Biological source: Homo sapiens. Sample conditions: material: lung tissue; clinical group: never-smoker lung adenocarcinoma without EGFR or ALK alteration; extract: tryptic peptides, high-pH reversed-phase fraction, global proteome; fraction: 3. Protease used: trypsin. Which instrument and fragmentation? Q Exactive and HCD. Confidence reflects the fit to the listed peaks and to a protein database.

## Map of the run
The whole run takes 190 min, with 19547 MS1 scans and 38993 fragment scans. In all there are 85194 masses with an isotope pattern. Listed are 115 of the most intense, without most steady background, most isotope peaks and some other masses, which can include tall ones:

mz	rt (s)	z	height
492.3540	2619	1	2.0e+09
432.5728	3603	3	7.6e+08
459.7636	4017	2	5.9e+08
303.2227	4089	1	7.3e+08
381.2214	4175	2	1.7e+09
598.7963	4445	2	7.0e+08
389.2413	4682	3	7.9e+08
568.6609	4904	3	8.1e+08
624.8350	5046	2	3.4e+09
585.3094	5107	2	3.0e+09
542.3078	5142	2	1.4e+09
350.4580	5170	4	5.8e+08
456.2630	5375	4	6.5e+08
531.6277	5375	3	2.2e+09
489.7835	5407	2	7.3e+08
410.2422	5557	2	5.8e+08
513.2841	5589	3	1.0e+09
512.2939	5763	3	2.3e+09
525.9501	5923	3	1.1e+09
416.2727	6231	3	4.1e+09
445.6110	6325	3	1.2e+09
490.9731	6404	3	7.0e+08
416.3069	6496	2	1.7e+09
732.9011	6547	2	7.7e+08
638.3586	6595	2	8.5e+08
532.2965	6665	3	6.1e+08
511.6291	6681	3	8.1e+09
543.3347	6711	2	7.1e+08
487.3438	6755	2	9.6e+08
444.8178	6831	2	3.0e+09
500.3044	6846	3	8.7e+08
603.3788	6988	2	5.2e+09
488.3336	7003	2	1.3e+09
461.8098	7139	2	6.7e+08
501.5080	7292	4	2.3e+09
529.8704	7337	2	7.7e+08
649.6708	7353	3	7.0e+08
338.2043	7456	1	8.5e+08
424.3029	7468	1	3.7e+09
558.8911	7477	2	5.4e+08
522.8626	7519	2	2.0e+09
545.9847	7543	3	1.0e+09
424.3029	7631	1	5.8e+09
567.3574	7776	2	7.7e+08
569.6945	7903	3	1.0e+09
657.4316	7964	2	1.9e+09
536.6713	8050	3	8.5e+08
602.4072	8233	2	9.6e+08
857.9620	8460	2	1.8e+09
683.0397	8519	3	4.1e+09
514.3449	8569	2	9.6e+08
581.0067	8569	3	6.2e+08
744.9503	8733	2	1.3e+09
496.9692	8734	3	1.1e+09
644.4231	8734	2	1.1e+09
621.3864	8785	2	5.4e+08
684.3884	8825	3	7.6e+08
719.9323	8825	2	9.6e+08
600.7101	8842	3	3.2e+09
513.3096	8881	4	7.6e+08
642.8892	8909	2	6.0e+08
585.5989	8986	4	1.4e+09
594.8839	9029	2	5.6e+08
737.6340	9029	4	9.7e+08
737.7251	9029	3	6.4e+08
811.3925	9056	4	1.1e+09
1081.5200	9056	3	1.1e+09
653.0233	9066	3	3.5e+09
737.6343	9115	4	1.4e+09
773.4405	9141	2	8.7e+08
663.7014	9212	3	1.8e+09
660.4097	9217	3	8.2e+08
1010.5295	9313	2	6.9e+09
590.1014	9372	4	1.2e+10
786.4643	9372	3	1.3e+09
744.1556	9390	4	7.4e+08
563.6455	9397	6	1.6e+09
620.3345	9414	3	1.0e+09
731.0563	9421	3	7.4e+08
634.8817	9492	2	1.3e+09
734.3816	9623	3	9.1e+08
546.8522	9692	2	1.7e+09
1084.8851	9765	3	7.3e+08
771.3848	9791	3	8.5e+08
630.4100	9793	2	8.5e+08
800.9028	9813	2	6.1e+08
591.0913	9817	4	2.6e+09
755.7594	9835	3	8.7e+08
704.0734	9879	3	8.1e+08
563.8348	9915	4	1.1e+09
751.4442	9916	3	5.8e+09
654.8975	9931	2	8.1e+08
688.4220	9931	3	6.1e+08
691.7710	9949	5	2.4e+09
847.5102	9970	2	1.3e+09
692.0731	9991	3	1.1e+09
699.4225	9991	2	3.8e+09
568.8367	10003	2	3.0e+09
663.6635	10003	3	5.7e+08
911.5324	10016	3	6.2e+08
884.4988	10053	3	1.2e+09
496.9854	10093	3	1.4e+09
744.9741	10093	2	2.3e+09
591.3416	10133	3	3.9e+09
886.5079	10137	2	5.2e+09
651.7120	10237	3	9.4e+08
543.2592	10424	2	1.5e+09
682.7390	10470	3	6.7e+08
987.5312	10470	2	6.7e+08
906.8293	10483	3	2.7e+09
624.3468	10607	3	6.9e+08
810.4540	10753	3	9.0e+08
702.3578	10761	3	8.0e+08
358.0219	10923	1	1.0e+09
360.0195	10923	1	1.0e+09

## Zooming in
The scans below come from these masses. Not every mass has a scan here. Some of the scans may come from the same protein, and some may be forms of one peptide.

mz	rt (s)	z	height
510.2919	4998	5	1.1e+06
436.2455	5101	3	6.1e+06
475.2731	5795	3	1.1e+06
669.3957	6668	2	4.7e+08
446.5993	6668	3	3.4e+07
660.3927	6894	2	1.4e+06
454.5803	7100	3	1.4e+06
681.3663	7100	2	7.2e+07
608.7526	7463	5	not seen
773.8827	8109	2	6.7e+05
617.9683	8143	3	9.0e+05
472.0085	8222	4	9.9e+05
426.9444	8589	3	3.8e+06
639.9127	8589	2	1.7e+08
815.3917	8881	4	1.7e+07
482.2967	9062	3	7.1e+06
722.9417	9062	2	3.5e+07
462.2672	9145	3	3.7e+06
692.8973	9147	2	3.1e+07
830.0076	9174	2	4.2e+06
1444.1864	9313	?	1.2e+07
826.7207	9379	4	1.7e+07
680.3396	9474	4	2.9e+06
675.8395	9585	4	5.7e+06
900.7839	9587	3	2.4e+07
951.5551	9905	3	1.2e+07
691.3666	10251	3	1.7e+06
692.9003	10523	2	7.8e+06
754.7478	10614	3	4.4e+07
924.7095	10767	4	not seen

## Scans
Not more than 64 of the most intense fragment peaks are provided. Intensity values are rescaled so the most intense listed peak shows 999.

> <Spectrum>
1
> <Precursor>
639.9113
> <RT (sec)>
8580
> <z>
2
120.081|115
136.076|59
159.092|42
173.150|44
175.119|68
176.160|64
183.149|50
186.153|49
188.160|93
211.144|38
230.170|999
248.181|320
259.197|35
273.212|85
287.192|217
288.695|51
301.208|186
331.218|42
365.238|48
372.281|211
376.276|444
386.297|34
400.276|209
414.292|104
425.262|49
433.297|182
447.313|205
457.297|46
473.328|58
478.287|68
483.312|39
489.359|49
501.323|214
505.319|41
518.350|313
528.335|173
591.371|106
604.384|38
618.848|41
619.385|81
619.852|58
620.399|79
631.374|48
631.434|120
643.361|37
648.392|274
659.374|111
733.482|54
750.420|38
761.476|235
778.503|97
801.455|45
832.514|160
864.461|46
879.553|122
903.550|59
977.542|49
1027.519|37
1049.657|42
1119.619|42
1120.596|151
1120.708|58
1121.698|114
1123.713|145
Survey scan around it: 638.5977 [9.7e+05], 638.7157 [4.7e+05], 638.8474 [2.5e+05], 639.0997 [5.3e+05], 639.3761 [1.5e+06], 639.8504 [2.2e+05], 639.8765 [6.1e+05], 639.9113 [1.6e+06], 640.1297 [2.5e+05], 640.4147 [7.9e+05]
Assignment: [+229.1629]-GITFIAAK[+229.1629]
Estimated confidence: 99%
Close rivals: n/a
Source protein: Cathepsin D (CTSD, P07339)
Fragment assignments: {"120.08": "imm(F)", "230.17": "intact tag", "259.20": "a1", "287.19": "b1", "372.28": "a2", "376.28": "y1", "400.28": "b2", "447.31": "y2", "473.33": "a3", "483.31": "b3-H2O", "501.32": "b3", "518.35": "y3", "620.40": "a4", "631.43": "y4", "648.39": "b4", "733.48": "a5", "761.48": "b5", "778.50": "y5", "832.51": "b6", "879.55": "y6", "903.55": "b7"}

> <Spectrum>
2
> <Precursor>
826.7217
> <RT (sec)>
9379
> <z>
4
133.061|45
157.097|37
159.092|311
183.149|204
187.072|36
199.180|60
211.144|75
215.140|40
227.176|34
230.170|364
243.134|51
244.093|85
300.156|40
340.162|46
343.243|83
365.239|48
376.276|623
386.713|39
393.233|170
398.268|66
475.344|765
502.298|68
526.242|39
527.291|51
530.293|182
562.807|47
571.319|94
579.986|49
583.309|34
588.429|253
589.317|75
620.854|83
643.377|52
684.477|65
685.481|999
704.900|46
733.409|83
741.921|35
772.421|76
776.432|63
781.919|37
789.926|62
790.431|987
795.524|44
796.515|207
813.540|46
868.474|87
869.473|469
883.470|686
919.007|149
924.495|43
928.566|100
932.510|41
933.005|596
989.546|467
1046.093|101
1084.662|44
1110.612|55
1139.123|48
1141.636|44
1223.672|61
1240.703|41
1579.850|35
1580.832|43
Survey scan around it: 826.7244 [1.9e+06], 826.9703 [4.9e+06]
Assignment: [+229.1629]-YHIEVNRVPAGNWVLIEGVDQPIVK[+229.1629]
Estimated confidence: 99%
Close rivals: n/a
Source protein: 116 kDa U5 small nuclear ribonucleoprotein component (EFTUD2, Q15029)
Fragment assignments: {"157.10": "int(GV)", "159.09": "imm(W)", "183.15": "int(PI-CO)", "187.07": "int(EG)", "199.18": "int(LI-CO)", "211.14": "int(PI)", "215.14": "int(IE-CO)", "227.18": "int(LI)", "230.17": "intact tag", "243.13": "int(IE)", "244.09": "int(DQ)", "300.16": "int(IEG)", "340.16": "int(PAGN)", "343.24": "y4^2", "365.24": "a1", "376.28": "y1", "386.71": "b4^2", "393.23": "b1", "475.34": "y2", "502.30": "a2", "526.24": "int(PAGNW)", "527.29": "b12^3", "530.29": "b2", "562.81": "b7-NH3^2", "571.32": "b7^2", "588.43": "y3", "589.32": "b13^3", "620.85": "b8^2", "643.38": "b3", "685.48": "y4", "704.90": "b10^2", "733.41": "b11^2", "772.42": "b4", "781.92": "b12-NH3^2", "790.43": "b12^2", "796.52": "y5-NH3", "813.54": "y5", "883.47": "b13^2", "924.50": "b14-NH3^2", "928.57": "y6", "933.01": "b14^2", "989.55": "b15^2", "1046.09": "b16^2", "1084.66": "y8", "1110.61": "b17^2", "1139.12": "b18^2", "1141.64": "b7", "1223.67": "b8-NH3", "1240.70": "b8", "1579.85": "b12"}

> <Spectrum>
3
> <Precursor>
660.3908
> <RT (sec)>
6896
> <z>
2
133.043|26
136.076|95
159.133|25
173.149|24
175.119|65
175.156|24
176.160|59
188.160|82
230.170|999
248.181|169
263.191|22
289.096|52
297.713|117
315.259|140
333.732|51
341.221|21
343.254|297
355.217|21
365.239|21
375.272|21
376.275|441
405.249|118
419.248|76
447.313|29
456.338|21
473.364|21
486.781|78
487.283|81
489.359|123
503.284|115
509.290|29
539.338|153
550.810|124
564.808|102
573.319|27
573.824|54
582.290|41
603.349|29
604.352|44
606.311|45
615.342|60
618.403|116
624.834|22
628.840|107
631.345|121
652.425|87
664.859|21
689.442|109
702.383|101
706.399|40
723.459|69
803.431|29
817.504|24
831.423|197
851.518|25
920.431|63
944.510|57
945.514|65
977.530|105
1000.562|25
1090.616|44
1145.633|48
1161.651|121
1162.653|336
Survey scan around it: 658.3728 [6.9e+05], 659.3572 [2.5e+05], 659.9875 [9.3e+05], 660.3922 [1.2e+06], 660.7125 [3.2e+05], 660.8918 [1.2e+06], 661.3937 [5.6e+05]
Assignment: [+229.1629]-LC[+57.0215]QAELK[+229.1629]
Estimated confidence: 99%
Close rivals: n/a
Source protein: Protein S100-A3 (S100A3, P33764)
Fragment assignments: {"133.04": "imm(C(cam))", "230.17": "intact tag", "315.26": "a1", "343.25": "b1", "376.28": "y1", "489.36": "y2", "503.28": "b2", "603.35": "a3", "618.40": "y3", "631.35": "b3", "689.44": "y4", "702.38": "b4", "803.43": "a5", "817.50": "y5", "831.42": "b5", "944.51": "b6", "945.51": "b6+i", "977.53": "y6"}

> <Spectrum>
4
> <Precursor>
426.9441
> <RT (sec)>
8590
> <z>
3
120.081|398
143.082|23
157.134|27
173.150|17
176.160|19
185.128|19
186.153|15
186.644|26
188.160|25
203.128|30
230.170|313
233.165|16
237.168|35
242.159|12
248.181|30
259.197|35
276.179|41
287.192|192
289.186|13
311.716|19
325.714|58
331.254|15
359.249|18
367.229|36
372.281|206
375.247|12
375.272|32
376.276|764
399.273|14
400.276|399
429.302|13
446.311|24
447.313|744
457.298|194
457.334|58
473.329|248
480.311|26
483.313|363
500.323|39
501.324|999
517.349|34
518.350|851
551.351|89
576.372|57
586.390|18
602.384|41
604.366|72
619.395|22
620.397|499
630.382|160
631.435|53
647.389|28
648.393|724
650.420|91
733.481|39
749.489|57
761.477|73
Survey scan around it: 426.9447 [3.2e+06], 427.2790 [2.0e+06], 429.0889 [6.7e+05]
Same neutral mass as scan 1, in a different charge state and at about the same time. Shared peaks include scan 1's b2, b3, b4, b5, y1, y2, y3 and y4.
Assignment: [+229.1629]-GITFIAAK[+229.1629]
Estimated confidence: 99%
Close rivals: n/a
Source protein: Cathepsin D (CTSD, P07339)
Fragment assignments: {"120.08": "imm(F)", "143.08": "int(AA)", "157.13": "int(IA-CO)", "185.13": "int(IA)", "230.17": "intact tag", "259.20": "a1", "287.19": "b1", "359.25": "y1-NH3", "372.28": "a2", "376.28": "y1", "400.28": "b2", "429.30": "y2-H2O", "447.31": "y2", "473.33": "a3", "483.31": "b3-H2O", "501.32": "b3", "518.35": "y3", "620.40": "a4", "630.38": "b4-H2O", "631.44": "y4", "648.39": "b4", "733.48": "a5", "761.48": "b5"}

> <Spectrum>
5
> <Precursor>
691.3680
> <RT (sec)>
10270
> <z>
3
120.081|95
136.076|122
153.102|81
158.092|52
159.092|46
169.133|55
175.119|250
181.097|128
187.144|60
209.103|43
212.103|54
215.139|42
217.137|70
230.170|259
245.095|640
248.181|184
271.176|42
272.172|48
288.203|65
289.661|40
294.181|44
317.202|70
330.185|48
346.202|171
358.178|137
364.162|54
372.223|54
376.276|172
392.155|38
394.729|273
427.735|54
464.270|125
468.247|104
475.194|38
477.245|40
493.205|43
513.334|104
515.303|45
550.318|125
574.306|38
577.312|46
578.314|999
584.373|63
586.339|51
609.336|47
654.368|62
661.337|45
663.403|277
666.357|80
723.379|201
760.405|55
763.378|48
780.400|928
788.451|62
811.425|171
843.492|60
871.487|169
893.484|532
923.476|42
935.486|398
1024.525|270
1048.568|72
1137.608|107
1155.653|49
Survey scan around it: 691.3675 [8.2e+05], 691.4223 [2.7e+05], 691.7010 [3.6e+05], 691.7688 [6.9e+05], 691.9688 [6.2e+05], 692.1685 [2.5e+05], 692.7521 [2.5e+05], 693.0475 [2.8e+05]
Assignment: [+229.1629]-SFNLPM[+15.9949]LMLGGGGYTIR
Estimated confidence: 99%
Close rivals: n/a
Source protein: Histone deacetylase 1 (HDAC1, Q13547)
Fragment assignments: {"120.08": "imm(F)", "136.08": "imm(Y)", "158.09": "y1-NH3", "175.12": "y1", "187.14": "int(TI-CO)", "215.14": "int(TI)", "230.17": "intact tag", "245.10": "int(PM[+15.9949])", "271.18": "y2-NH3", "288.20": "y2", "317.20": "b1", "358.18": "int(LPM[+15.9949])", "372.22": "y3-NH3", "464.27": "b2", "550.32": "a3", "578.31": "b3", "609.34": "y5", "666.36": "y6", "723.38": "y7", "763.38": "y8-NH3", "780.40": "y8", "788.45": "b5", "871.49": "b6-CH4SO", "893.48": "y9", "935.49": "b6", "1024.53": "y10", "1048.57": "b7", "1137.61": "y11"}

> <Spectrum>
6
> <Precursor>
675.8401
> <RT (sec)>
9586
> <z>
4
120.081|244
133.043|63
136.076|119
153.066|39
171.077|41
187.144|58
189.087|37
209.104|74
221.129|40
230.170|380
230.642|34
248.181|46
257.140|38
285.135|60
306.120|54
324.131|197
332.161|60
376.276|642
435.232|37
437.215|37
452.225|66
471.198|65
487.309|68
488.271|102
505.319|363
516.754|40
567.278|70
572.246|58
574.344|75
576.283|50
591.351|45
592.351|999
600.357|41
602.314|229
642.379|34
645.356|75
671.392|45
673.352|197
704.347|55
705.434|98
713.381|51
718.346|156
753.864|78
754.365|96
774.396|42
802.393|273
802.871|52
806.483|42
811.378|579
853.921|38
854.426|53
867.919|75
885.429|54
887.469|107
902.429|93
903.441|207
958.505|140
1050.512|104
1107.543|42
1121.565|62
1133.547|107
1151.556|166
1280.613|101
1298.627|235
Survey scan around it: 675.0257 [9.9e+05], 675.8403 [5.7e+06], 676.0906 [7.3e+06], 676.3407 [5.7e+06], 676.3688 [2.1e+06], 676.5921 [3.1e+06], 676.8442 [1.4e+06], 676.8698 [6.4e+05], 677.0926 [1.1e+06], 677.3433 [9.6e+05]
Assignment: [+229.1629]-E[-18.0106]FNAETFTFHADIC[+57.0215]TLSEK[+229.1629]
Estimated confidence: 85%
Close rivals: n/a
Source protein: Albumin (ALB, P02768)
Fragment assignments: {"120.08": "imm(F)", "133.04": "imm(C(cam))", "209.10": "int(HA)", "230.17": "intact tag", "257.14": "int(FH-CO)", "285.14": "int(FH)", "324.13": "int(HAD)", "376.28": "y1", "437.22": "int(HADI)", "471.20": "int(FHAD)", "487.31": "y2-H2O", "488.27": "b2", "505.32": "y2", "574.34": "y3-H2O", "592.35": "y3", "602.31": "b3", "645.36": "a4", "673.35": "b4", "705.43": "y4", "718.35": "b10^2", "753.86": "b11^2", "754.37": "b11^2+i", "774.40": "a5", "802.39": "b5", "802.87": "b12-NH3^2", "806.48": "y5", "811.38": "b12^2", "867.92": "b13^2", "885.43": "b6-H2O", "903.44": "b6", "1050.51": "b7", "1133.55": "b8-H2O", "1151.56": "b8", "1280.61": "b9-H2O", "1298.63": "b9"}

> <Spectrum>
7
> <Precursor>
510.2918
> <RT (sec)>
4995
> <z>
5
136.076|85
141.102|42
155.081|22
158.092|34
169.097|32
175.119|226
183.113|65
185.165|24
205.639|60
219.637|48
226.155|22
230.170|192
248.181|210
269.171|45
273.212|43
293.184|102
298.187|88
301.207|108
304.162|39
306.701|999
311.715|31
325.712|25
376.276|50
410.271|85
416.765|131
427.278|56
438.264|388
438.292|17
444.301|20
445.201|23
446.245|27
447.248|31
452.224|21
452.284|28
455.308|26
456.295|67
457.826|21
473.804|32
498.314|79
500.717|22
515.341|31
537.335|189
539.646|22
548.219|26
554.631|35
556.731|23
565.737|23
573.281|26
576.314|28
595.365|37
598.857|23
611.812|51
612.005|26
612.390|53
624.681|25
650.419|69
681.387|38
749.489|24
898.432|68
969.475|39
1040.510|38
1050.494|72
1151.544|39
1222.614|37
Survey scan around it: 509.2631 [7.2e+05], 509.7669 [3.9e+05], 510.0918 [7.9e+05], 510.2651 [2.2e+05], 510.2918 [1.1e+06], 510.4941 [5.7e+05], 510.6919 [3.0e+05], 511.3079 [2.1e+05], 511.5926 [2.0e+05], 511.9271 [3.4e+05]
Assignment: [+229.1629]-AHVIVM[+15.9949]AATNRPNSIDPALRR
Estimated confidence: 90%
Close rivals: n/a
Source protein: Transitional endoplasmic reticulum ATPase (VCP, P55072)
Fragment assignments: {"141.10": "int(PA-CO)", "158.09": "y1-NH3", "169.10": "int(PA)", "175.12": "y1", "219.64": "b2^2", "230.17": "intact tag", "269.17": "b3^2", "273.21": "a1", "298.19": "y5-NH3^2", "301.21": "b1", "306.70": "y5^2", "325.71": "b4^2", "410.27": "a2", "427.28": "y3-NH3", "438.26": "b2", "444.30": "y3", "498.31": "y4-NH3", "515.34": "y4", "537.34": "b3", "595.37": "y5-NH3", "612.39": "y5", "650.42": "b4", "749.49": "b5"}

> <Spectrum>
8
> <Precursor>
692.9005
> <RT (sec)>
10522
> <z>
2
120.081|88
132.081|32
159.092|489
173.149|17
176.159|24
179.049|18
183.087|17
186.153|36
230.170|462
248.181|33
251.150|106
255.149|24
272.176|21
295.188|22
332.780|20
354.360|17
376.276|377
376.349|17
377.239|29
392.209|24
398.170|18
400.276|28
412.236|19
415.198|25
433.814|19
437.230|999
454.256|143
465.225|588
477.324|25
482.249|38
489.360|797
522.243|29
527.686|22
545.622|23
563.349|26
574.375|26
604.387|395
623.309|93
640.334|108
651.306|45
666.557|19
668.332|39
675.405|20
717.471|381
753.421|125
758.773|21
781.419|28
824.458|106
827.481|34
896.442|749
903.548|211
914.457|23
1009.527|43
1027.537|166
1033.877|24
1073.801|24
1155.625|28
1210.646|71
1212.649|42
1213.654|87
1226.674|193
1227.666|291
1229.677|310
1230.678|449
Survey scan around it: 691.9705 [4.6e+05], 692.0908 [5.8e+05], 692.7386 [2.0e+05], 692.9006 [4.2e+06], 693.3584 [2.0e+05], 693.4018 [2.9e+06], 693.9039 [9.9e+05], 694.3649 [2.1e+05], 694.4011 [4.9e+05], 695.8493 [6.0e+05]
Assignment: unknown

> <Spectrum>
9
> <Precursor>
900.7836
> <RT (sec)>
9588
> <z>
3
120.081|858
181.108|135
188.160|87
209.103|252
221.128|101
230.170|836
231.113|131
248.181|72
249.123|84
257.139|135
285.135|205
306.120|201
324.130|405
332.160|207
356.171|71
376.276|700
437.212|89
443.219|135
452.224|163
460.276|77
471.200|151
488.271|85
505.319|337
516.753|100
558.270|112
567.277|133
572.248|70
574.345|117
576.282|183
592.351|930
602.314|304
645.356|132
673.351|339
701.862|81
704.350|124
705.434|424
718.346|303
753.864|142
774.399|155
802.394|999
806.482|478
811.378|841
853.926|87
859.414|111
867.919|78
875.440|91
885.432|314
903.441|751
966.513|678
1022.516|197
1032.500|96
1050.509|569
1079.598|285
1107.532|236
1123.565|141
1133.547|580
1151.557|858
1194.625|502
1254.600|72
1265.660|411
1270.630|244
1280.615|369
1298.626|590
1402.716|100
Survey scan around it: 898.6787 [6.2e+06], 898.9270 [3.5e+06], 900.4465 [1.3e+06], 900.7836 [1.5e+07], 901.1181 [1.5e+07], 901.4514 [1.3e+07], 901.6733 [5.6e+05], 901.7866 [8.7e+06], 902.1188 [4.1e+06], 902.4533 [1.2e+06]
Same neutral mass as scan 6, at another charge and at about the same time. Recurring here: that scan's b11^2, b12^2, b13^2, y1, y2, y3, y4 and y5.
Assignment: [+229.1629]-E[-18.0106]FNAETFTFHADIC[+57.0215]TLSEK[+229.1629]
Estimated confidence: 85%
Close rivals: n/a
Source protein: Albumin (ALB, P02768)
Fragment assignments: {"120.08": "imm(F)", "181.11": "int(HA-CO)", "209.10": "int(HA)", "221.13": "int(TF-CO)", "230.17": "intact tag", "231.11": "int(TF-H2O)", "249.12": "int(TF)", "257.14": "int(FH-CO)", "285.14": "int(FH)", "324.13": "int(HAD)", "356.17": "int(FHA)", "376.28": "y1", "437.21": "int(HADI)", "460.28": "a2", "471.20": "int(FHAD)", "488.27": "b2", "505.32": "y2", "574.35": "y3-H2O", "592.35": "y3", "602.31": "b3", "645.36": "a4", "673.35": "b4", "701.86": "y10^2", "705.43": "y4", "718.35": "b10^2", "753.86": "b11^2", "774.40": "a5", "802.39": "b5", "806.48": "y5", "811.38": "b12^2", "859.41": "b13-NH3^2", "867.92": "b13^2", "885.43": "b6-H2O", "903.44": "b6", "966.51": "y6", "1022.52": "a7", "1032.50": "b7-H2O", "1050.51": "b7", "1079.60": "y7", "1123.57": "a8", "1133.55": "b8-H2O", "1151.56": "b8", "1194.63": "y8", "1265.66": "y9", "1270.63": "a9", "1280.62": "b9-H2O", "1298.63": "b9", "1402.72": "y10"}

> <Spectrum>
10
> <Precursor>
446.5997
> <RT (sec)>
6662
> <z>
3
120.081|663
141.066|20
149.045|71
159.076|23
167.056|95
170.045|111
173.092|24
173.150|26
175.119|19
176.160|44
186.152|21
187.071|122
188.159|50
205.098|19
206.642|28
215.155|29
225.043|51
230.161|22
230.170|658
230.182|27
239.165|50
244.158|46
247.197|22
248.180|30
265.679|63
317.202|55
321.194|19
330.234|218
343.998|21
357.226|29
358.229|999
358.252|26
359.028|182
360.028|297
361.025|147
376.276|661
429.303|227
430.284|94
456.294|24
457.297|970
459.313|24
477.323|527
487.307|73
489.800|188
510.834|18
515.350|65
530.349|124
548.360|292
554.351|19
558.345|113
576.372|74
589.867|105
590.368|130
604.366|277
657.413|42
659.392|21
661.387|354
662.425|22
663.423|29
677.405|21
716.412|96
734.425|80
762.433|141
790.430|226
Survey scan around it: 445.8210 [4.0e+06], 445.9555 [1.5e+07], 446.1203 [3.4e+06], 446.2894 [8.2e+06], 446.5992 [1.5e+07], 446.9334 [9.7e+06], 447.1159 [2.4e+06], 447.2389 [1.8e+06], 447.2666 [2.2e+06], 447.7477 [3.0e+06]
Assignment: [+229.1629]-QVFGEATK[+229.1629]
Estimated confidence: 99%
Close rivals: n/a
Source protein: Cathepsin D (CTSD, P07339)
Fragment assignments: {"120.08": "imm(F)", "159.08": "int(GE-CO)", "173.09": "int(AT)", "187.07": "int(GE)", "205.10": "int(FG)", "230.16": "y2-H2O^2", "230.17": "intact tag", "239.17": "y2^2", "265.68": "y3-H2O^2", "330.23": "a1", "358.23": "b1", "376.28": "y1", "429.30": "a2", "457.30": "b2", "459.31": "y2-H2O", "477.32": "y2", "530.35": "y3-H2O", "548.36": "y3", "576.37": "a3", "604.37": "b3", "659.39": "y4-H2O", "661.39": "b4", "677.41": "y4", "716.41": "y5-H2O", "734.43": "y5", "762.43": "a5", "790.43": "b5"}

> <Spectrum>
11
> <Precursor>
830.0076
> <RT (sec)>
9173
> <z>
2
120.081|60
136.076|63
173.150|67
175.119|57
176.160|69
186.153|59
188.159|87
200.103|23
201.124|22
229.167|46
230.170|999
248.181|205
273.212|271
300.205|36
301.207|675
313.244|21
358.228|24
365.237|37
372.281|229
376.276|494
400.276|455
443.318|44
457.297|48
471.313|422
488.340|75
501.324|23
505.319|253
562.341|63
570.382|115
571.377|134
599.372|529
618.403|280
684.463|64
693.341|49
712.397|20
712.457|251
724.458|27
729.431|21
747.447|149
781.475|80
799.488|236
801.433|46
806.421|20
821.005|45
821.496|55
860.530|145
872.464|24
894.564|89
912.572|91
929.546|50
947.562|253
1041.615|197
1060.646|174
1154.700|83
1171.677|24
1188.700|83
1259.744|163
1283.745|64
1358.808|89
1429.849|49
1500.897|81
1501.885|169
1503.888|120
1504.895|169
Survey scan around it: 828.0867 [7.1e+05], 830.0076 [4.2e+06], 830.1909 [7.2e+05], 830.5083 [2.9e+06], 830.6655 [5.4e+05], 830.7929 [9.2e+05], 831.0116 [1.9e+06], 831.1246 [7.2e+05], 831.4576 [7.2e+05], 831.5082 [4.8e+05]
Assignment: [+229.1629]-AVAQLSLELEK[+229.1629]
Estimated confidence: 99%
Close rivals: n/a
Source protein: Coiled-coil domain-containing protein 127 (CCDC127, Q96BQ5)
Fragment assignments: {"200.10": "int(AQ)", "201.12": "int(LS)", "230.17": "intact tag", "273.21": "a1", "301.21": "b1", "372.28": "a2", "376.28": "y1", "400.28": "b2", "443.32": "a3", "471.31": "b3", "505.32": "y2", "571.38": "a4", "599.37": "b4", "618.40": "y3", "684.46": "a5", "712.46": "b5", "729.43": "y4-H2O", "747.45": "y4", "781.48": "b6-H2O", "799.49": "b6", "821.01": "p-H2O^2", "821.50": "p-NH3^2", "860.53": "y5", "894.56": "b7-H2O", "912.57": "b7", "929.55": "y6-H2O", "947.56": "y6", "1041.62": "b8", "1060.65": "y7", "1154.70": "b9", "1171.68": "y8-NH3", "1188.70": "y8", "1259.74": "y9", "1283.75": "b10", "1358.81": "y10"}

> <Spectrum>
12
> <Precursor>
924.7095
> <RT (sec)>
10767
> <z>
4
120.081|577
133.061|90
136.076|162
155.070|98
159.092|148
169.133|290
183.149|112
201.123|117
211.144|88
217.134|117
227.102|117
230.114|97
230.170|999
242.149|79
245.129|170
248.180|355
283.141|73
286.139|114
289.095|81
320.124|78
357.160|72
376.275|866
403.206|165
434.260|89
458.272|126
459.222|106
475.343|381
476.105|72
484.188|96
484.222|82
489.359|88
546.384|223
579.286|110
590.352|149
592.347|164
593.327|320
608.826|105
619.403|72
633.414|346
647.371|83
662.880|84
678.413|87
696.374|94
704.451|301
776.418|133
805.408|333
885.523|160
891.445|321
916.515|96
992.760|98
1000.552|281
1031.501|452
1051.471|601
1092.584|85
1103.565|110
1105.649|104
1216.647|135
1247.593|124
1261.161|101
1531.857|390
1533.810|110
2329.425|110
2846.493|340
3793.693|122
Assignment: [+229.1629]-FNVGEDC[+57.0215]PVFDGLFEFC[+57.0215]QLSTGGSVASAVK[+229.1629]
Estimated confidence: 90%
Close rivals: n/a
Source protein: Histone deacetylase 1 (HDAC1, Q13547)
Fragment assignments: {"120.08": "imm(F)", "230.11": "int(ASA)", "230.17": "intact tag", "286.14": "int(VGE)", "320.12": "int(FDG)", "357.16": "int(C[+57.0215]PV)", "376.28": "y1", "459.22": "int(PVFD)", "475.34": "y2", "546.38": "y3", "590.35": "b3", "633.41": "y4", "647.37": "b4", "704.45": "y5", "776.42": "b5", "891.45": "b6", "1051.47": "b7", "1105.65": "y10", "1247.59": "b9"}

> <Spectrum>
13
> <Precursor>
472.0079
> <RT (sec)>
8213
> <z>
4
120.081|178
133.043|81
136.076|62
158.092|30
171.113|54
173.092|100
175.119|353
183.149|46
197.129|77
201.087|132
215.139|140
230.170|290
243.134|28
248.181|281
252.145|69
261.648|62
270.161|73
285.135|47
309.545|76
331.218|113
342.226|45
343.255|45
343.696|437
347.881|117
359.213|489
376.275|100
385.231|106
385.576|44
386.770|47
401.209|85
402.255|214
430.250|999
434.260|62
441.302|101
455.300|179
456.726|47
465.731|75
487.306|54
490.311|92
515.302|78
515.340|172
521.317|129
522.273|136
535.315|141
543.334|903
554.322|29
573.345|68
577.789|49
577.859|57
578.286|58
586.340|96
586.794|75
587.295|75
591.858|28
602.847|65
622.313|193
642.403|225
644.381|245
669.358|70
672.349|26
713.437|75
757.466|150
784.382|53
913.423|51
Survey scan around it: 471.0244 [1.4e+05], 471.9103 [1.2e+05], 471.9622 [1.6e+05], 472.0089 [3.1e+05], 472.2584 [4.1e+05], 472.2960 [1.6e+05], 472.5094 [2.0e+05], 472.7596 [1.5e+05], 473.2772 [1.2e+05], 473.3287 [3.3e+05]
Assignment: [+229.1629]-EAIVAEIEDFHARR
Estimated confidence: 99%
Close rivals: n/a
Source protein: Mitogen-activated protein kinase 7 (MAPK7, Q13164)
Fragment assignments: {"120.08": "imm(F)", "158.09": "y1-NH3", "171.11": "int(VA)", "173.09": "int(AE-CO)", "175.12": "y1", "201.09": "int(AE)", "215.14": "int(EI-CO)", "230.17": "intact tag", "243.13": "int(EI)", "261.65": "y4-NH3^2", "270.16": "y4^2", "285.14": "int(FH)", "331.22": "y2", "343.70": "y5^2", "359.21": "b1", "385.23": "y3-NH3", "401.21": "y6^2", "402.26": "y3", "430.25": "b2", "456.73": "y7-H2O^2", "465.73": "y7^2", "515.34": "a3", "522.27": "y8^2", "543.33": "b3", "577.79": "y9-H2O^2", "578.29": "y9-NH3^2", "586.79": "y9^2", "587.30": "y9^2+i", "622.31": "y10^2", "642.40": "b4", "669.36": "y5-NH3", "713.44": "b5", "784.38": "y6-NH3", "913.42": "y7-NH3"}

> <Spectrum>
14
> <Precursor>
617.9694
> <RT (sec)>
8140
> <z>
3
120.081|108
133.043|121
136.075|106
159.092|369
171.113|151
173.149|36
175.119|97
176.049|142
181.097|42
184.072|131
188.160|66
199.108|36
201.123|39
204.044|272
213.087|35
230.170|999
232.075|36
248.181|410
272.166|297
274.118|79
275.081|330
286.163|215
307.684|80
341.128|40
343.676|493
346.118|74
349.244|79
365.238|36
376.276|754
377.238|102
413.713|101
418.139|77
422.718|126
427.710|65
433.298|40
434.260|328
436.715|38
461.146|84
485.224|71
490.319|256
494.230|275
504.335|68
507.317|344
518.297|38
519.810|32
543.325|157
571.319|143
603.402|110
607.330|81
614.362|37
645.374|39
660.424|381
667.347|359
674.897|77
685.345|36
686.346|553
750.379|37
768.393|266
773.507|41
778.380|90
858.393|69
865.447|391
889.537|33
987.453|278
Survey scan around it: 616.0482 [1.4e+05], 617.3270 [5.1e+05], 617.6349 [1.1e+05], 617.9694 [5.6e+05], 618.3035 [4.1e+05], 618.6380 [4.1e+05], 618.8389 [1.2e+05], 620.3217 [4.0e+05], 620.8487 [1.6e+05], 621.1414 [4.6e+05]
Assignment: [+229.1629]-FGHDWDPTC[+57.0215]MK[+229.1629]
Estimated confidence: 99%
Close rivals: n/a
Source protein: Thioredoxin-like protein 4A (TXNL4A, P83876)
Fragment assignments: {"120.08": "imm(F)", "133.04": "imm(C(cam))", "159.09": "imm(W)", "171.11": "int(PT-CO)", "181.10": "int(PT-H2O)", "199.11": "int(PT)", "213.09": "int(DP)", "230.17": "intact tag", "286.16": "b3^2", "343.68": "b4^2", "349.24": "a1", "376.28": "y1", "377.24": "b1", "427.71": "b5-H2O^2", "434.26": "b2", "436.72": "b5^2", "485.22": "b6-H2O^2", "494.23": "b6^2", "507.32": "y2", "543.33": "a3", "571.32": "b3", "667.35": "y3", "686.35": "b4", "750.38": "y4-H2O", "768.39": "y4", "865.45": "y5", "987.45": "b6"}

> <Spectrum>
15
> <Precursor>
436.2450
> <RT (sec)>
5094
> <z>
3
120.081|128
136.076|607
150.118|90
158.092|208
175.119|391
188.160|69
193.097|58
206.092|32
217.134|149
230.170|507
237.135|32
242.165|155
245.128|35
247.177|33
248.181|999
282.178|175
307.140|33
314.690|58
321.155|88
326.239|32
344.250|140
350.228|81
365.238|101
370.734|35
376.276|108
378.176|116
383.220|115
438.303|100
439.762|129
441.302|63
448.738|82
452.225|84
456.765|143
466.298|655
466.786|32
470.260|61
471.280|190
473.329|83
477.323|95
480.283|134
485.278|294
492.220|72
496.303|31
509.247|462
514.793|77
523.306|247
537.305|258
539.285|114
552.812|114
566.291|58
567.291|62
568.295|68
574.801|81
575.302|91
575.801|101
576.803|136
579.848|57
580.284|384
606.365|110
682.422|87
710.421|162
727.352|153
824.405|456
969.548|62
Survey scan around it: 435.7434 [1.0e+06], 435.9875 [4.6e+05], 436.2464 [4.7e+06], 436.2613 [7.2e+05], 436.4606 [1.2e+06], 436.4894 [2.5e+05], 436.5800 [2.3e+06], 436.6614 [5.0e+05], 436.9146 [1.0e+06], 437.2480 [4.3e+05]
Assignment: [+229.1629]-PRPFAGGGYR
Estimated confidence: 99%
Close rivals: n/a
Source protein: NSFL1 cofactor p47 (NSFL1C, Q9UNZ2)
Fragment assignments: {"120.08": "imm(F)", "136.08": "imm(Y)", "158.09": "y1-NH3", "175.12": "y1", "217.13": "int(PF-CO)", "230.17": "intact tag", "242.17": "b2^2", "245.13": "int(PF)", "282.18": "b3-NH3^2", "321.16": "y2-NH3", "378.18": "y3-NH3", "452.23": "y4", "456.77": "b7^2", "466.30": "b2-NH3", "485.28": "b8^2", "492.22": "y5-NH3", "509.25": "y5", "580.28": "y6", "710.42": "b4-NH3", "727.35": "y7", "824.41": "y8", "969.55": "b8"}

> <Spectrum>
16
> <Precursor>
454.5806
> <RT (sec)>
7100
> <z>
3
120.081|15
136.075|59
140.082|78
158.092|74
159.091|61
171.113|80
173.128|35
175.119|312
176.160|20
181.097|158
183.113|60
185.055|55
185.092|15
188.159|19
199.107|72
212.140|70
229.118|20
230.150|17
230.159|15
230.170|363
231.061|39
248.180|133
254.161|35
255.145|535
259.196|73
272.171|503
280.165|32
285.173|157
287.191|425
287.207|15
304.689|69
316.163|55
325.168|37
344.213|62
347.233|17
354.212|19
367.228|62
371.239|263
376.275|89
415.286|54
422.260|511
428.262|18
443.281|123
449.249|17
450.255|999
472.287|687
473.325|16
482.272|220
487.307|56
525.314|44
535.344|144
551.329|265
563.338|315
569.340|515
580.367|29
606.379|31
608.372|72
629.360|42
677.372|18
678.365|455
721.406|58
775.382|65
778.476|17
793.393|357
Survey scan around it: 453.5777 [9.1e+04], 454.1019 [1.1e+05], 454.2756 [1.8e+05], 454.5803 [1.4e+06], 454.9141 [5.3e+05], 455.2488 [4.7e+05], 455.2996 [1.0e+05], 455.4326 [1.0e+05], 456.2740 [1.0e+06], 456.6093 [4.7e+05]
Assignment: [+229.1629]-GYLDDPTVPR
Estimated confidence: 99%
Close rivals: n/a
Source protein: Glucose-6-phosphate 1-dehydrogenase (G6PD, P11413)
Fragment assignments: {"136.08": "imm(Y)", "158.09": "y1-NH3", "171.11": "int(PT-CO)", "175.12": "y1", "181.10": "int(PT-H2O)", "199.11": "int(PT)", "229.12": "int(LD)", "230.17": "intact tag", "231.06": "int(DD)", "254.16": "y2-H2O", "255.15": "y2-NH3", "259.20": "a1", "272.17": "y2", "285.17": "y5^2", "287.19": "b1", "354.21": "y3-NH3", "371.24": "y3", "422.26": "a2", "450.26": "b2", "472.29": "y4", "535.34": "a3", "551.33": "y5-H2O", "563.34": "b3", "569.34": "y5", "678.37": "b4", "775.38": "b5-H2O", "793.39": "b5"}

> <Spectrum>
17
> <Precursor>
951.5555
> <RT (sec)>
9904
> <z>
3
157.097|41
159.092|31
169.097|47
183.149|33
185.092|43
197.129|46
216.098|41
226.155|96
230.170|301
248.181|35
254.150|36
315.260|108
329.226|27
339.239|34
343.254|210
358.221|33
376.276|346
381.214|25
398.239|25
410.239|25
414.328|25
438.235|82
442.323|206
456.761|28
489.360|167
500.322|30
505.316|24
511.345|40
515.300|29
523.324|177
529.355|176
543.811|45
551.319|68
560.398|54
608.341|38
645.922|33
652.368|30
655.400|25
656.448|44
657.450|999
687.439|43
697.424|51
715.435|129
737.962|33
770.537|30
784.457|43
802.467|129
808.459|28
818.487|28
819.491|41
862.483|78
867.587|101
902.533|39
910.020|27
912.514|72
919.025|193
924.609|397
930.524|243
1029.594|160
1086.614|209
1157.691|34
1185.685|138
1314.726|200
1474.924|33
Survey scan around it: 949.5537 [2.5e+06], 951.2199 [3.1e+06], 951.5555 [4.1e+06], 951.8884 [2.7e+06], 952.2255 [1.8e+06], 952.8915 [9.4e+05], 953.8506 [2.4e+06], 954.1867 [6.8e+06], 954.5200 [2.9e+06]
Assignment: [+229.1629]-IVSWSQVGVEPSIM[+15.9949]GIGPIPAIK[+229.1629]
Estimated confidence: 90%
Close rivals: n/a
Source protein: Acetyl-CoA acetyltransferase, cytosolic (ACAT2, Q9BWD1)
Fragment assignments: {"157.10": "int(VG)", "159.09": "imm(W)", "169.10": "int(PA)", "185.09": "int(PS)", "216.10": "int(SQ)", "230.17": "intact tag", "315.26": "a1", "329.23": "y4^2", "343.25": "b1", "376.28": "y1", "414.33": "a2", "442.32": "b2", "489.36": "y2", "511.35": "b3-H2O", "529.36": "b3", "560.40": "y3", "657.45": "y4", "687.44": "a4", "697.42": "b4-H2O", "715.44": "b4", "770.54": "y5", "784.46": "b5-H2O", "802.47": "b5", "867.59": "y6", "902.53": "a6", "924.61": "y7", "930.52": "b6", "1029.59": "b7", "1086.61": "b8", "1157.69": "a9", "1185.69": "b9", "1314.73": "b10", "1474.92": "y13-CH4SO"}

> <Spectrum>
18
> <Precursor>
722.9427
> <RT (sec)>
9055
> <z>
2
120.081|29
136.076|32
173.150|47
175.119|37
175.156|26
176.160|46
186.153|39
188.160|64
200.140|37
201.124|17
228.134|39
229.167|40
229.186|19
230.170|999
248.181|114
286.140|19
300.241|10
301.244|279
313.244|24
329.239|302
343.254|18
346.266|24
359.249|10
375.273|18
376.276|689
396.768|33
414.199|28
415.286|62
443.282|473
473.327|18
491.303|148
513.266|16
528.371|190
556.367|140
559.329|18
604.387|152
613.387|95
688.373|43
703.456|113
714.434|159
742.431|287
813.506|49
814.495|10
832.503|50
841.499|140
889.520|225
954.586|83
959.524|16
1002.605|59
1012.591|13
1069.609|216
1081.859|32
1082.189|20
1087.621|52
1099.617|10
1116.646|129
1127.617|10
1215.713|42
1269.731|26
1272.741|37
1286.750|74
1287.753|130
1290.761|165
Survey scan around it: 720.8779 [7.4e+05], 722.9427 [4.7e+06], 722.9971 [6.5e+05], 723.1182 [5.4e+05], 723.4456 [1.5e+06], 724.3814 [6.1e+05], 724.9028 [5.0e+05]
Assignment: [+229.1629]-VNIGEVLDK[+229.1629]
Estimated confidence: 99%
Close rivals: n/a
Source protein: Serine/threonine-protein kinase PRP4 homolog (PRP4K, Q13523)
Fragment assignments: {"200.14": "int(NI-CO)", "228.13": "int(NI)", "230.17": "intact tag", "286.14": "int(GEV)", "301.24": "a1", "329.24": "b1", "359.25": "y1-NH3", "376.28": "y1", "414.20": "int(NIGE)", "415.29": "a2", "443.28": "b2", "491.30": "y2", "528.37": "a3", "556.37": "b3", "604.39": "y3", "613.39": "b4", "703.46": "y4", "714.43": "p-NH3^2", "742.43": "b5", "813.51": "a6", "814.50": "y5-H2O", "832.50": "y5", "841.50": "b6", "889.52": "y6", "954.59": "b7", "1002.61": "y7", "1069.61": "b8", "1099.62": "y8-NH3", "1116.65": "y8"}

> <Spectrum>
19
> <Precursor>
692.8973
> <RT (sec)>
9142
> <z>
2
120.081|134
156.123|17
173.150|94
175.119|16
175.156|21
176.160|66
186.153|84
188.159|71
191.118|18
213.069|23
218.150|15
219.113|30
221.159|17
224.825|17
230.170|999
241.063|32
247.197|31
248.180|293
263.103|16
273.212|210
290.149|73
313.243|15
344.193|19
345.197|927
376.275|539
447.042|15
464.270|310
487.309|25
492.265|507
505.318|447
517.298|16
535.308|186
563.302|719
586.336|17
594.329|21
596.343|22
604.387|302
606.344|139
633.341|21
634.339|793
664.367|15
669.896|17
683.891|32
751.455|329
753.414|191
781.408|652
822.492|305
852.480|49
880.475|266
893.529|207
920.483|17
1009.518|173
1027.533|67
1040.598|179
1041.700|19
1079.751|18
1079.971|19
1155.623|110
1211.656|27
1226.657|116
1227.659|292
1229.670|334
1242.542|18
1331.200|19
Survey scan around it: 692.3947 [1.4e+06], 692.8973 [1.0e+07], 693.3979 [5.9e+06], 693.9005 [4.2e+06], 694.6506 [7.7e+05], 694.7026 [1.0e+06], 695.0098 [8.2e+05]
Assignment: [+229.1629]-DFAAFVEK[+229.1629]
Estimated confidence: 99%
Close rivals: n/a
Source protein: Albumin (ALB, P02768)
Fragment assignments: {"120.08": "imm(F)", "191.12": "int(FA-CO)", "219.11": "int(FA)", "230.17": "intact tag", "290.15": "int(FAA)", "345.20": "b1", "376.28": "y1", "464.27": "a2", "487.31": "y2-H2O", "492.27": "b2", "505.32": "y2", "535.31": "a3", "563.30": "b3", "604.39": "y3", "606.34": "a4", "634.34": "b4", "683.89": "p-H2O^2", "751.46": "y4", "753.41": "a5", "781.41": "b5", "822.49": "y5", "852.48": "a6", "880.48": "b6", "893.53": "y6", "1009.52": "b7", "1040.60": "y7"}

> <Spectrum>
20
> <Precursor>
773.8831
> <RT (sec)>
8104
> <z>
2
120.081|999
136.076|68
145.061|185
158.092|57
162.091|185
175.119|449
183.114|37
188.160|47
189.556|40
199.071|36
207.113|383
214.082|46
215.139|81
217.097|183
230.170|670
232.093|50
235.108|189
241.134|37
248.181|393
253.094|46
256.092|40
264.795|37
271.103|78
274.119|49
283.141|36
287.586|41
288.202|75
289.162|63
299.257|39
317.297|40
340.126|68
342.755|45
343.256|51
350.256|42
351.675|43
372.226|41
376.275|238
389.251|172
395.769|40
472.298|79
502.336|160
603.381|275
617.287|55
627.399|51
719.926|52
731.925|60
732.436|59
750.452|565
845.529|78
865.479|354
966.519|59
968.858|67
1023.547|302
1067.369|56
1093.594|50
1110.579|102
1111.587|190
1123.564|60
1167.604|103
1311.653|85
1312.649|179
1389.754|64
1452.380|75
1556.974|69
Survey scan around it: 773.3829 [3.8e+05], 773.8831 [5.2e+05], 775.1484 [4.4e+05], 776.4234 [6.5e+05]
Assignment: none found

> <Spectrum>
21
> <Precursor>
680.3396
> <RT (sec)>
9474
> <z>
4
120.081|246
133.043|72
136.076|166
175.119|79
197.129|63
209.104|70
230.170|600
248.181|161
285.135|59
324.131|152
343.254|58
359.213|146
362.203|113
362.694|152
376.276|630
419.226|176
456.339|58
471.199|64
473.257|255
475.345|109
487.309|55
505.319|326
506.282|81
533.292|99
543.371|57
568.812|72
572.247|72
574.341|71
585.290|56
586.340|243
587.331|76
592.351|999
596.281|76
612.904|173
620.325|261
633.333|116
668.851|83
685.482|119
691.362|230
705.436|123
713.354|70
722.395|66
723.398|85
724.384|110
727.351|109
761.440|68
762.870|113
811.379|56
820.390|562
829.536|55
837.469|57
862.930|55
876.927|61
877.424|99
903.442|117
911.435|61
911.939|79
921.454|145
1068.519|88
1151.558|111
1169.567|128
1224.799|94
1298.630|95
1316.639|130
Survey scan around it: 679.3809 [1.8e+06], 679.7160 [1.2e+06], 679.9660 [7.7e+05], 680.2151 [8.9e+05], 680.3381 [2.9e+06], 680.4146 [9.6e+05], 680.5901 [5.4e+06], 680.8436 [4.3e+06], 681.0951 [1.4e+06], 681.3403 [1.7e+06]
Relative to scan 6, this peptide measures about 18.00 Da heavier. Shared peaks include scan 6's y1, y2, y3 and y4. Moved by the same mass: scan 6's b2 to 506.28, b3 to 620.33, b4 to 691.36, b6 to 921.45, b7 to 1068.52.
Assignment: [+229.1629]-EFNAETFTFHADIC[+57.0215]TLSEK[+229.1629]
Estimated confidence: 99%
Close rivals: n/a
Source protein: Albumin (ALB, P02768)
Fragment assignments: {"120.08": "imm(F)", "133.04": "imm(C(cam))", "209.10": "int(HA)", "230.17": "intact tag", "285.14": "int(FH)", "324.13": "int(HAD)", "359.21": "b1", "376.28": "y1", "471.20": "int(FHAD)", "487.31": "y2-H2O", "505.32": "y2", "506.28": "b2", "574.34": "y3-H2O", "592.35": "y3", "620.33": "b3", "633.33": "y9^2", "691.36": "b4", "705.44": "y4", "727.35": "b10^2", "762.87": "b11^2", "811.38": "b12-H2O^2", "876.93": "b13^2", "877.42": "b13^2+i", "903.44": "b6-H2O", "921.45": "b6", "1068.52": "b7", "1151.56": "b8-H2O", "1169.57": "b8", "1298.63": "b9-H2O", "1316.64": "b9"}

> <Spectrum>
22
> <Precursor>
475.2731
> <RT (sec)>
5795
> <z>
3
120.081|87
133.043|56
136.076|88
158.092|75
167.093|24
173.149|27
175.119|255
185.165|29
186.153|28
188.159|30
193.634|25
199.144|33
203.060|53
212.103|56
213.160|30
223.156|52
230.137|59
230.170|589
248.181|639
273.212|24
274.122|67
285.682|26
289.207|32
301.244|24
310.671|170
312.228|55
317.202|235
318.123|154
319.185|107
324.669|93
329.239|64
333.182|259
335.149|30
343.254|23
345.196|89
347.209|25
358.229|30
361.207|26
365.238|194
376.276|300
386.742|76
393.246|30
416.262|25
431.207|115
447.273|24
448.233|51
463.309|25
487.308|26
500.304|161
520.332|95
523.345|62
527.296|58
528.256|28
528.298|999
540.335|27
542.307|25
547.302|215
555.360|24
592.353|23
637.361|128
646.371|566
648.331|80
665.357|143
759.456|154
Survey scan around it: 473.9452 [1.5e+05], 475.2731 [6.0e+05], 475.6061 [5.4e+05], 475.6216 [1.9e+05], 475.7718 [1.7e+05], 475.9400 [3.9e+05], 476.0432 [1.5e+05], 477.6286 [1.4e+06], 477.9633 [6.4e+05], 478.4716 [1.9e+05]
Assignment: [+229.1629]-SPNHIVVLC[+57.0215]R
Estimated confidence: 99%
Close rivals: n/a
Source protein: Peroxisomal carnitine O-octanoyltransferase (CROT, Q9UKG9)
Fragment assignments: {"133.04": "imm(C(cam))", "158.09": "y1-NH3", "175.12": "y1", "185.17": "int(IV-CO)", "199.14": "int(VV)", "212.10": "int(PN)", "213.16": "int(IV)", "230.17": "intact tag", "274.12": "int(LC[+57.0215])", "289.21": "a1", "312.23": "int(IVV)", "317.20": "b1", "318.12": "y2-NH3", "324.67": "b4-NH3^2", "333.18": "b4^2", "335.15": "y2", "431.21": "y3-NH3", "448.23": "y3", "500.30": "a3", "528.30": "b3", "547.30": "y4", "637.36": "a4", "646.37": "y5", "648.33": "b4-NH3", "665.36": "b4", "759.46": "y6"}

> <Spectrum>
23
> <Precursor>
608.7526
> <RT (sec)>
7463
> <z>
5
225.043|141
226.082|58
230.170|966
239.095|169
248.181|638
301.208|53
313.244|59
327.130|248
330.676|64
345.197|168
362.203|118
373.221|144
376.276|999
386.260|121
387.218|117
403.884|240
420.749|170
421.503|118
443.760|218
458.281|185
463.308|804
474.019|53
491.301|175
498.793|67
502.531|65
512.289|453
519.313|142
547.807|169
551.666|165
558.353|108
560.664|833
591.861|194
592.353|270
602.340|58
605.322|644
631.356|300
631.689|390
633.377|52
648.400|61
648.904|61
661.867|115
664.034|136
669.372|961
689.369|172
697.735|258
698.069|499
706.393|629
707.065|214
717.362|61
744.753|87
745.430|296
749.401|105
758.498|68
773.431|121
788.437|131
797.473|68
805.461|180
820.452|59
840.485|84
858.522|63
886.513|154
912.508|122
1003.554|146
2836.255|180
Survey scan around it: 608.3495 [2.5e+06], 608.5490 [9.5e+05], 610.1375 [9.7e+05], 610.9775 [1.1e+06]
Assignment: [+229.1629]-RC[+57.0215]NILHADIK[+229.1629]PDNILVNESK[+229.1629] picked at isotope +3
Estimated confidence: 99%
Close rivals: n/a
Source protein: Serine/threonine-protein kinase PRP4 homolog (PRP4K, Q13523)
Fragment assignments: {"230.17": "intact tag", "327.13": "int(PDN)", "330.68": "b3^2", "376.28": "y1", "387.22": "b4^2", "403.88": "b8^3", "443.76": "b5^2", "463.31": "y2", "512.29": "b6^2", "547.81": "b7^2", "560.66": "b10^3", "592.35": "y3", "605.32": "b8^2", "631.36": "b12^3", "631.69": "b12^3+i", "661.87": "b9^2", "669.37": "b13^3", "689.37": "y4-NH3", "706.39": "y4", "707.07": "b14^3", "745.43": "a4", "773.43": "b4", "788.44": "y5-NH3", "805.46": "y5", "840.49": "b10^2", "858.52": "a5", "886.51": "b5", "1003.55": "b13^2"}

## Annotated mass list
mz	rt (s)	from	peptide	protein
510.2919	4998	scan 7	[+229.1629]-AHVIVM[+15.9949]AATNRPNSIDPALRR	VCP
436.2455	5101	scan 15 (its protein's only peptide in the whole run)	[+229.1629]-PRPFAGGGYR	NSFL1C (rests on one peptide)
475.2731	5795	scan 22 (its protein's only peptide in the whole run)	[+229.1629]-SPNHIVVLC[+57.0215]R	CROT (rests on one peptide)
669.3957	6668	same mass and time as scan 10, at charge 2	[+229.1629]-QVFGEATK[+229.1629]	CTSD
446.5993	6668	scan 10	[+229.1629]-QVFGEATK[+229.1629]	CTSD
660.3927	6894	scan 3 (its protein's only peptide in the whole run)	[+229.1629]-LC[+57.0215]QAELK[+229.1629]	S100A3 (rests on one peptide)
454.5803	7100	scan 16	[+229.1629]-GYLDDPTVPR	G6PD
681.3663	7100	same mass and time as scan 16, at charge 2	[+229.1629]-GYLDDPTVPR	G6PD
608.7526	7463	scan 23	[+229.1629]-RC[+57.0215]NILHADIK[+229.1629]PDNILVNESK[+229.1629] picked at isotope +3	PRP4K
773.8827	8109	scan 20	unknown	-
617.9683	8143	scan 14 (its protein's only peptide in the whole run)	[+229.1629]-FGHDWDPTC[+57.0215]MK[+229.1629]	TXNL4A (rests on one peptide)
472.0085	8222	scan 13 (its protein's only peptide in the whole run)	[+229.1629]-EAIVAEIEDFHARR	MAPK7 (rests on one peptide)
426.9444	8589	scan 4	[+229.1629]-GITFIAAK[+229.1629]	CTSD
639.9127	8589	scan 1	[+229.1629]-GITFIAAK[+229.1629]	CTSD
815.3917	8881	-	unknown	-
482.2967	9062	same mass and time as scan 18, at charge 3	[+229.1629]-VNIGEVLDK[+229.1629]	PRP4K
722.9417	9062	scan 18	[+229.1629]-VNIGEVLDK[+229.1629]	PRP4K
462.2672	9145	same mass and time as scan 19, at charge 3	[+229.1629]-DFAAFVEK[+229.1629]	ALB
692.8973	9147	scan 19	[+229.1629]-DFAAFVEK[+229.1629]	ALB
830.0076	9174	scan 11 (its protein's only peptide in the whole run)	[+229.1629]-AVAQLSLELEK[+229.1629]	CCDC127 (rests on one peptide)
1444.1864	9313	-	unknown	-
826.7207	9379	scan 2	[+229.1629]-YHIEVNRVPAGNWVLIEGVDQPIVK[+229.1629]	EFTUD2
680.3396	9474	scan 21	[+229.1629]-EFNAETFTFHADIC[+57.0215]TLSEK[+229.1629]	ALB
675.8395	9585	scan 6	[+229.1629]-E[-18.0106]FNAETFTFHADIC[+57.0215]TLSEK[+229.1629]	ALB
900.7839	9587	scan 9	[+229.1629]-E[-18.0106]FNAETFTFHADIC[+57.0215]TLSEK[+229.1629]	ALB
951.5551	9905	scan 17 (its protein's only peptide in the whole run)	[+229.1629]-IVSWSQVGVEPSIM[+15.9949]GIGPIPAIK[+229.1629]	ACAT2 (rests on one peptide)
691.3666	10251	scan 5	[+229.1629]-SFNLPM[+15.9949]LMLGGGGYTIR	HDAC1
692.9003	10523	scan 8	unknown	-
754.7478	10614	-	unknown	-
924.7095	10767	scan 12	[+229.1629]-FNVGEDC[+57.0215]PVFDGLFEFC[+57.0215]QLSTGGSVASAVK[+229.1629]	HDAC1

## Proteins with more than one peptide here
- Scans 1, 4 and 10: 2 peptides of Cathepsin D (CTSD, P07339). These scans cover residues 177-184 and 187-194 of its 412 residues.
- Scans 5 and 12: 2 peptides of Histone deacetylase 1 (HDAC1, Q13547). These scans cover residues 94-123 and 290-306 of its 482 residues.
- Scans 6, 9, 19 and 21: 2 peptides of Albumin (ALB, P02768). These scans cover residues 525-543 and 574-581 of its 609 residues.
- Scans 18 and 23: 2 peptides of Serine/threonine-protein kinase PRP4 homolog (PRP4K, Q13523). These scans cover residues 677-685 and 808-827 of its 1007 residues.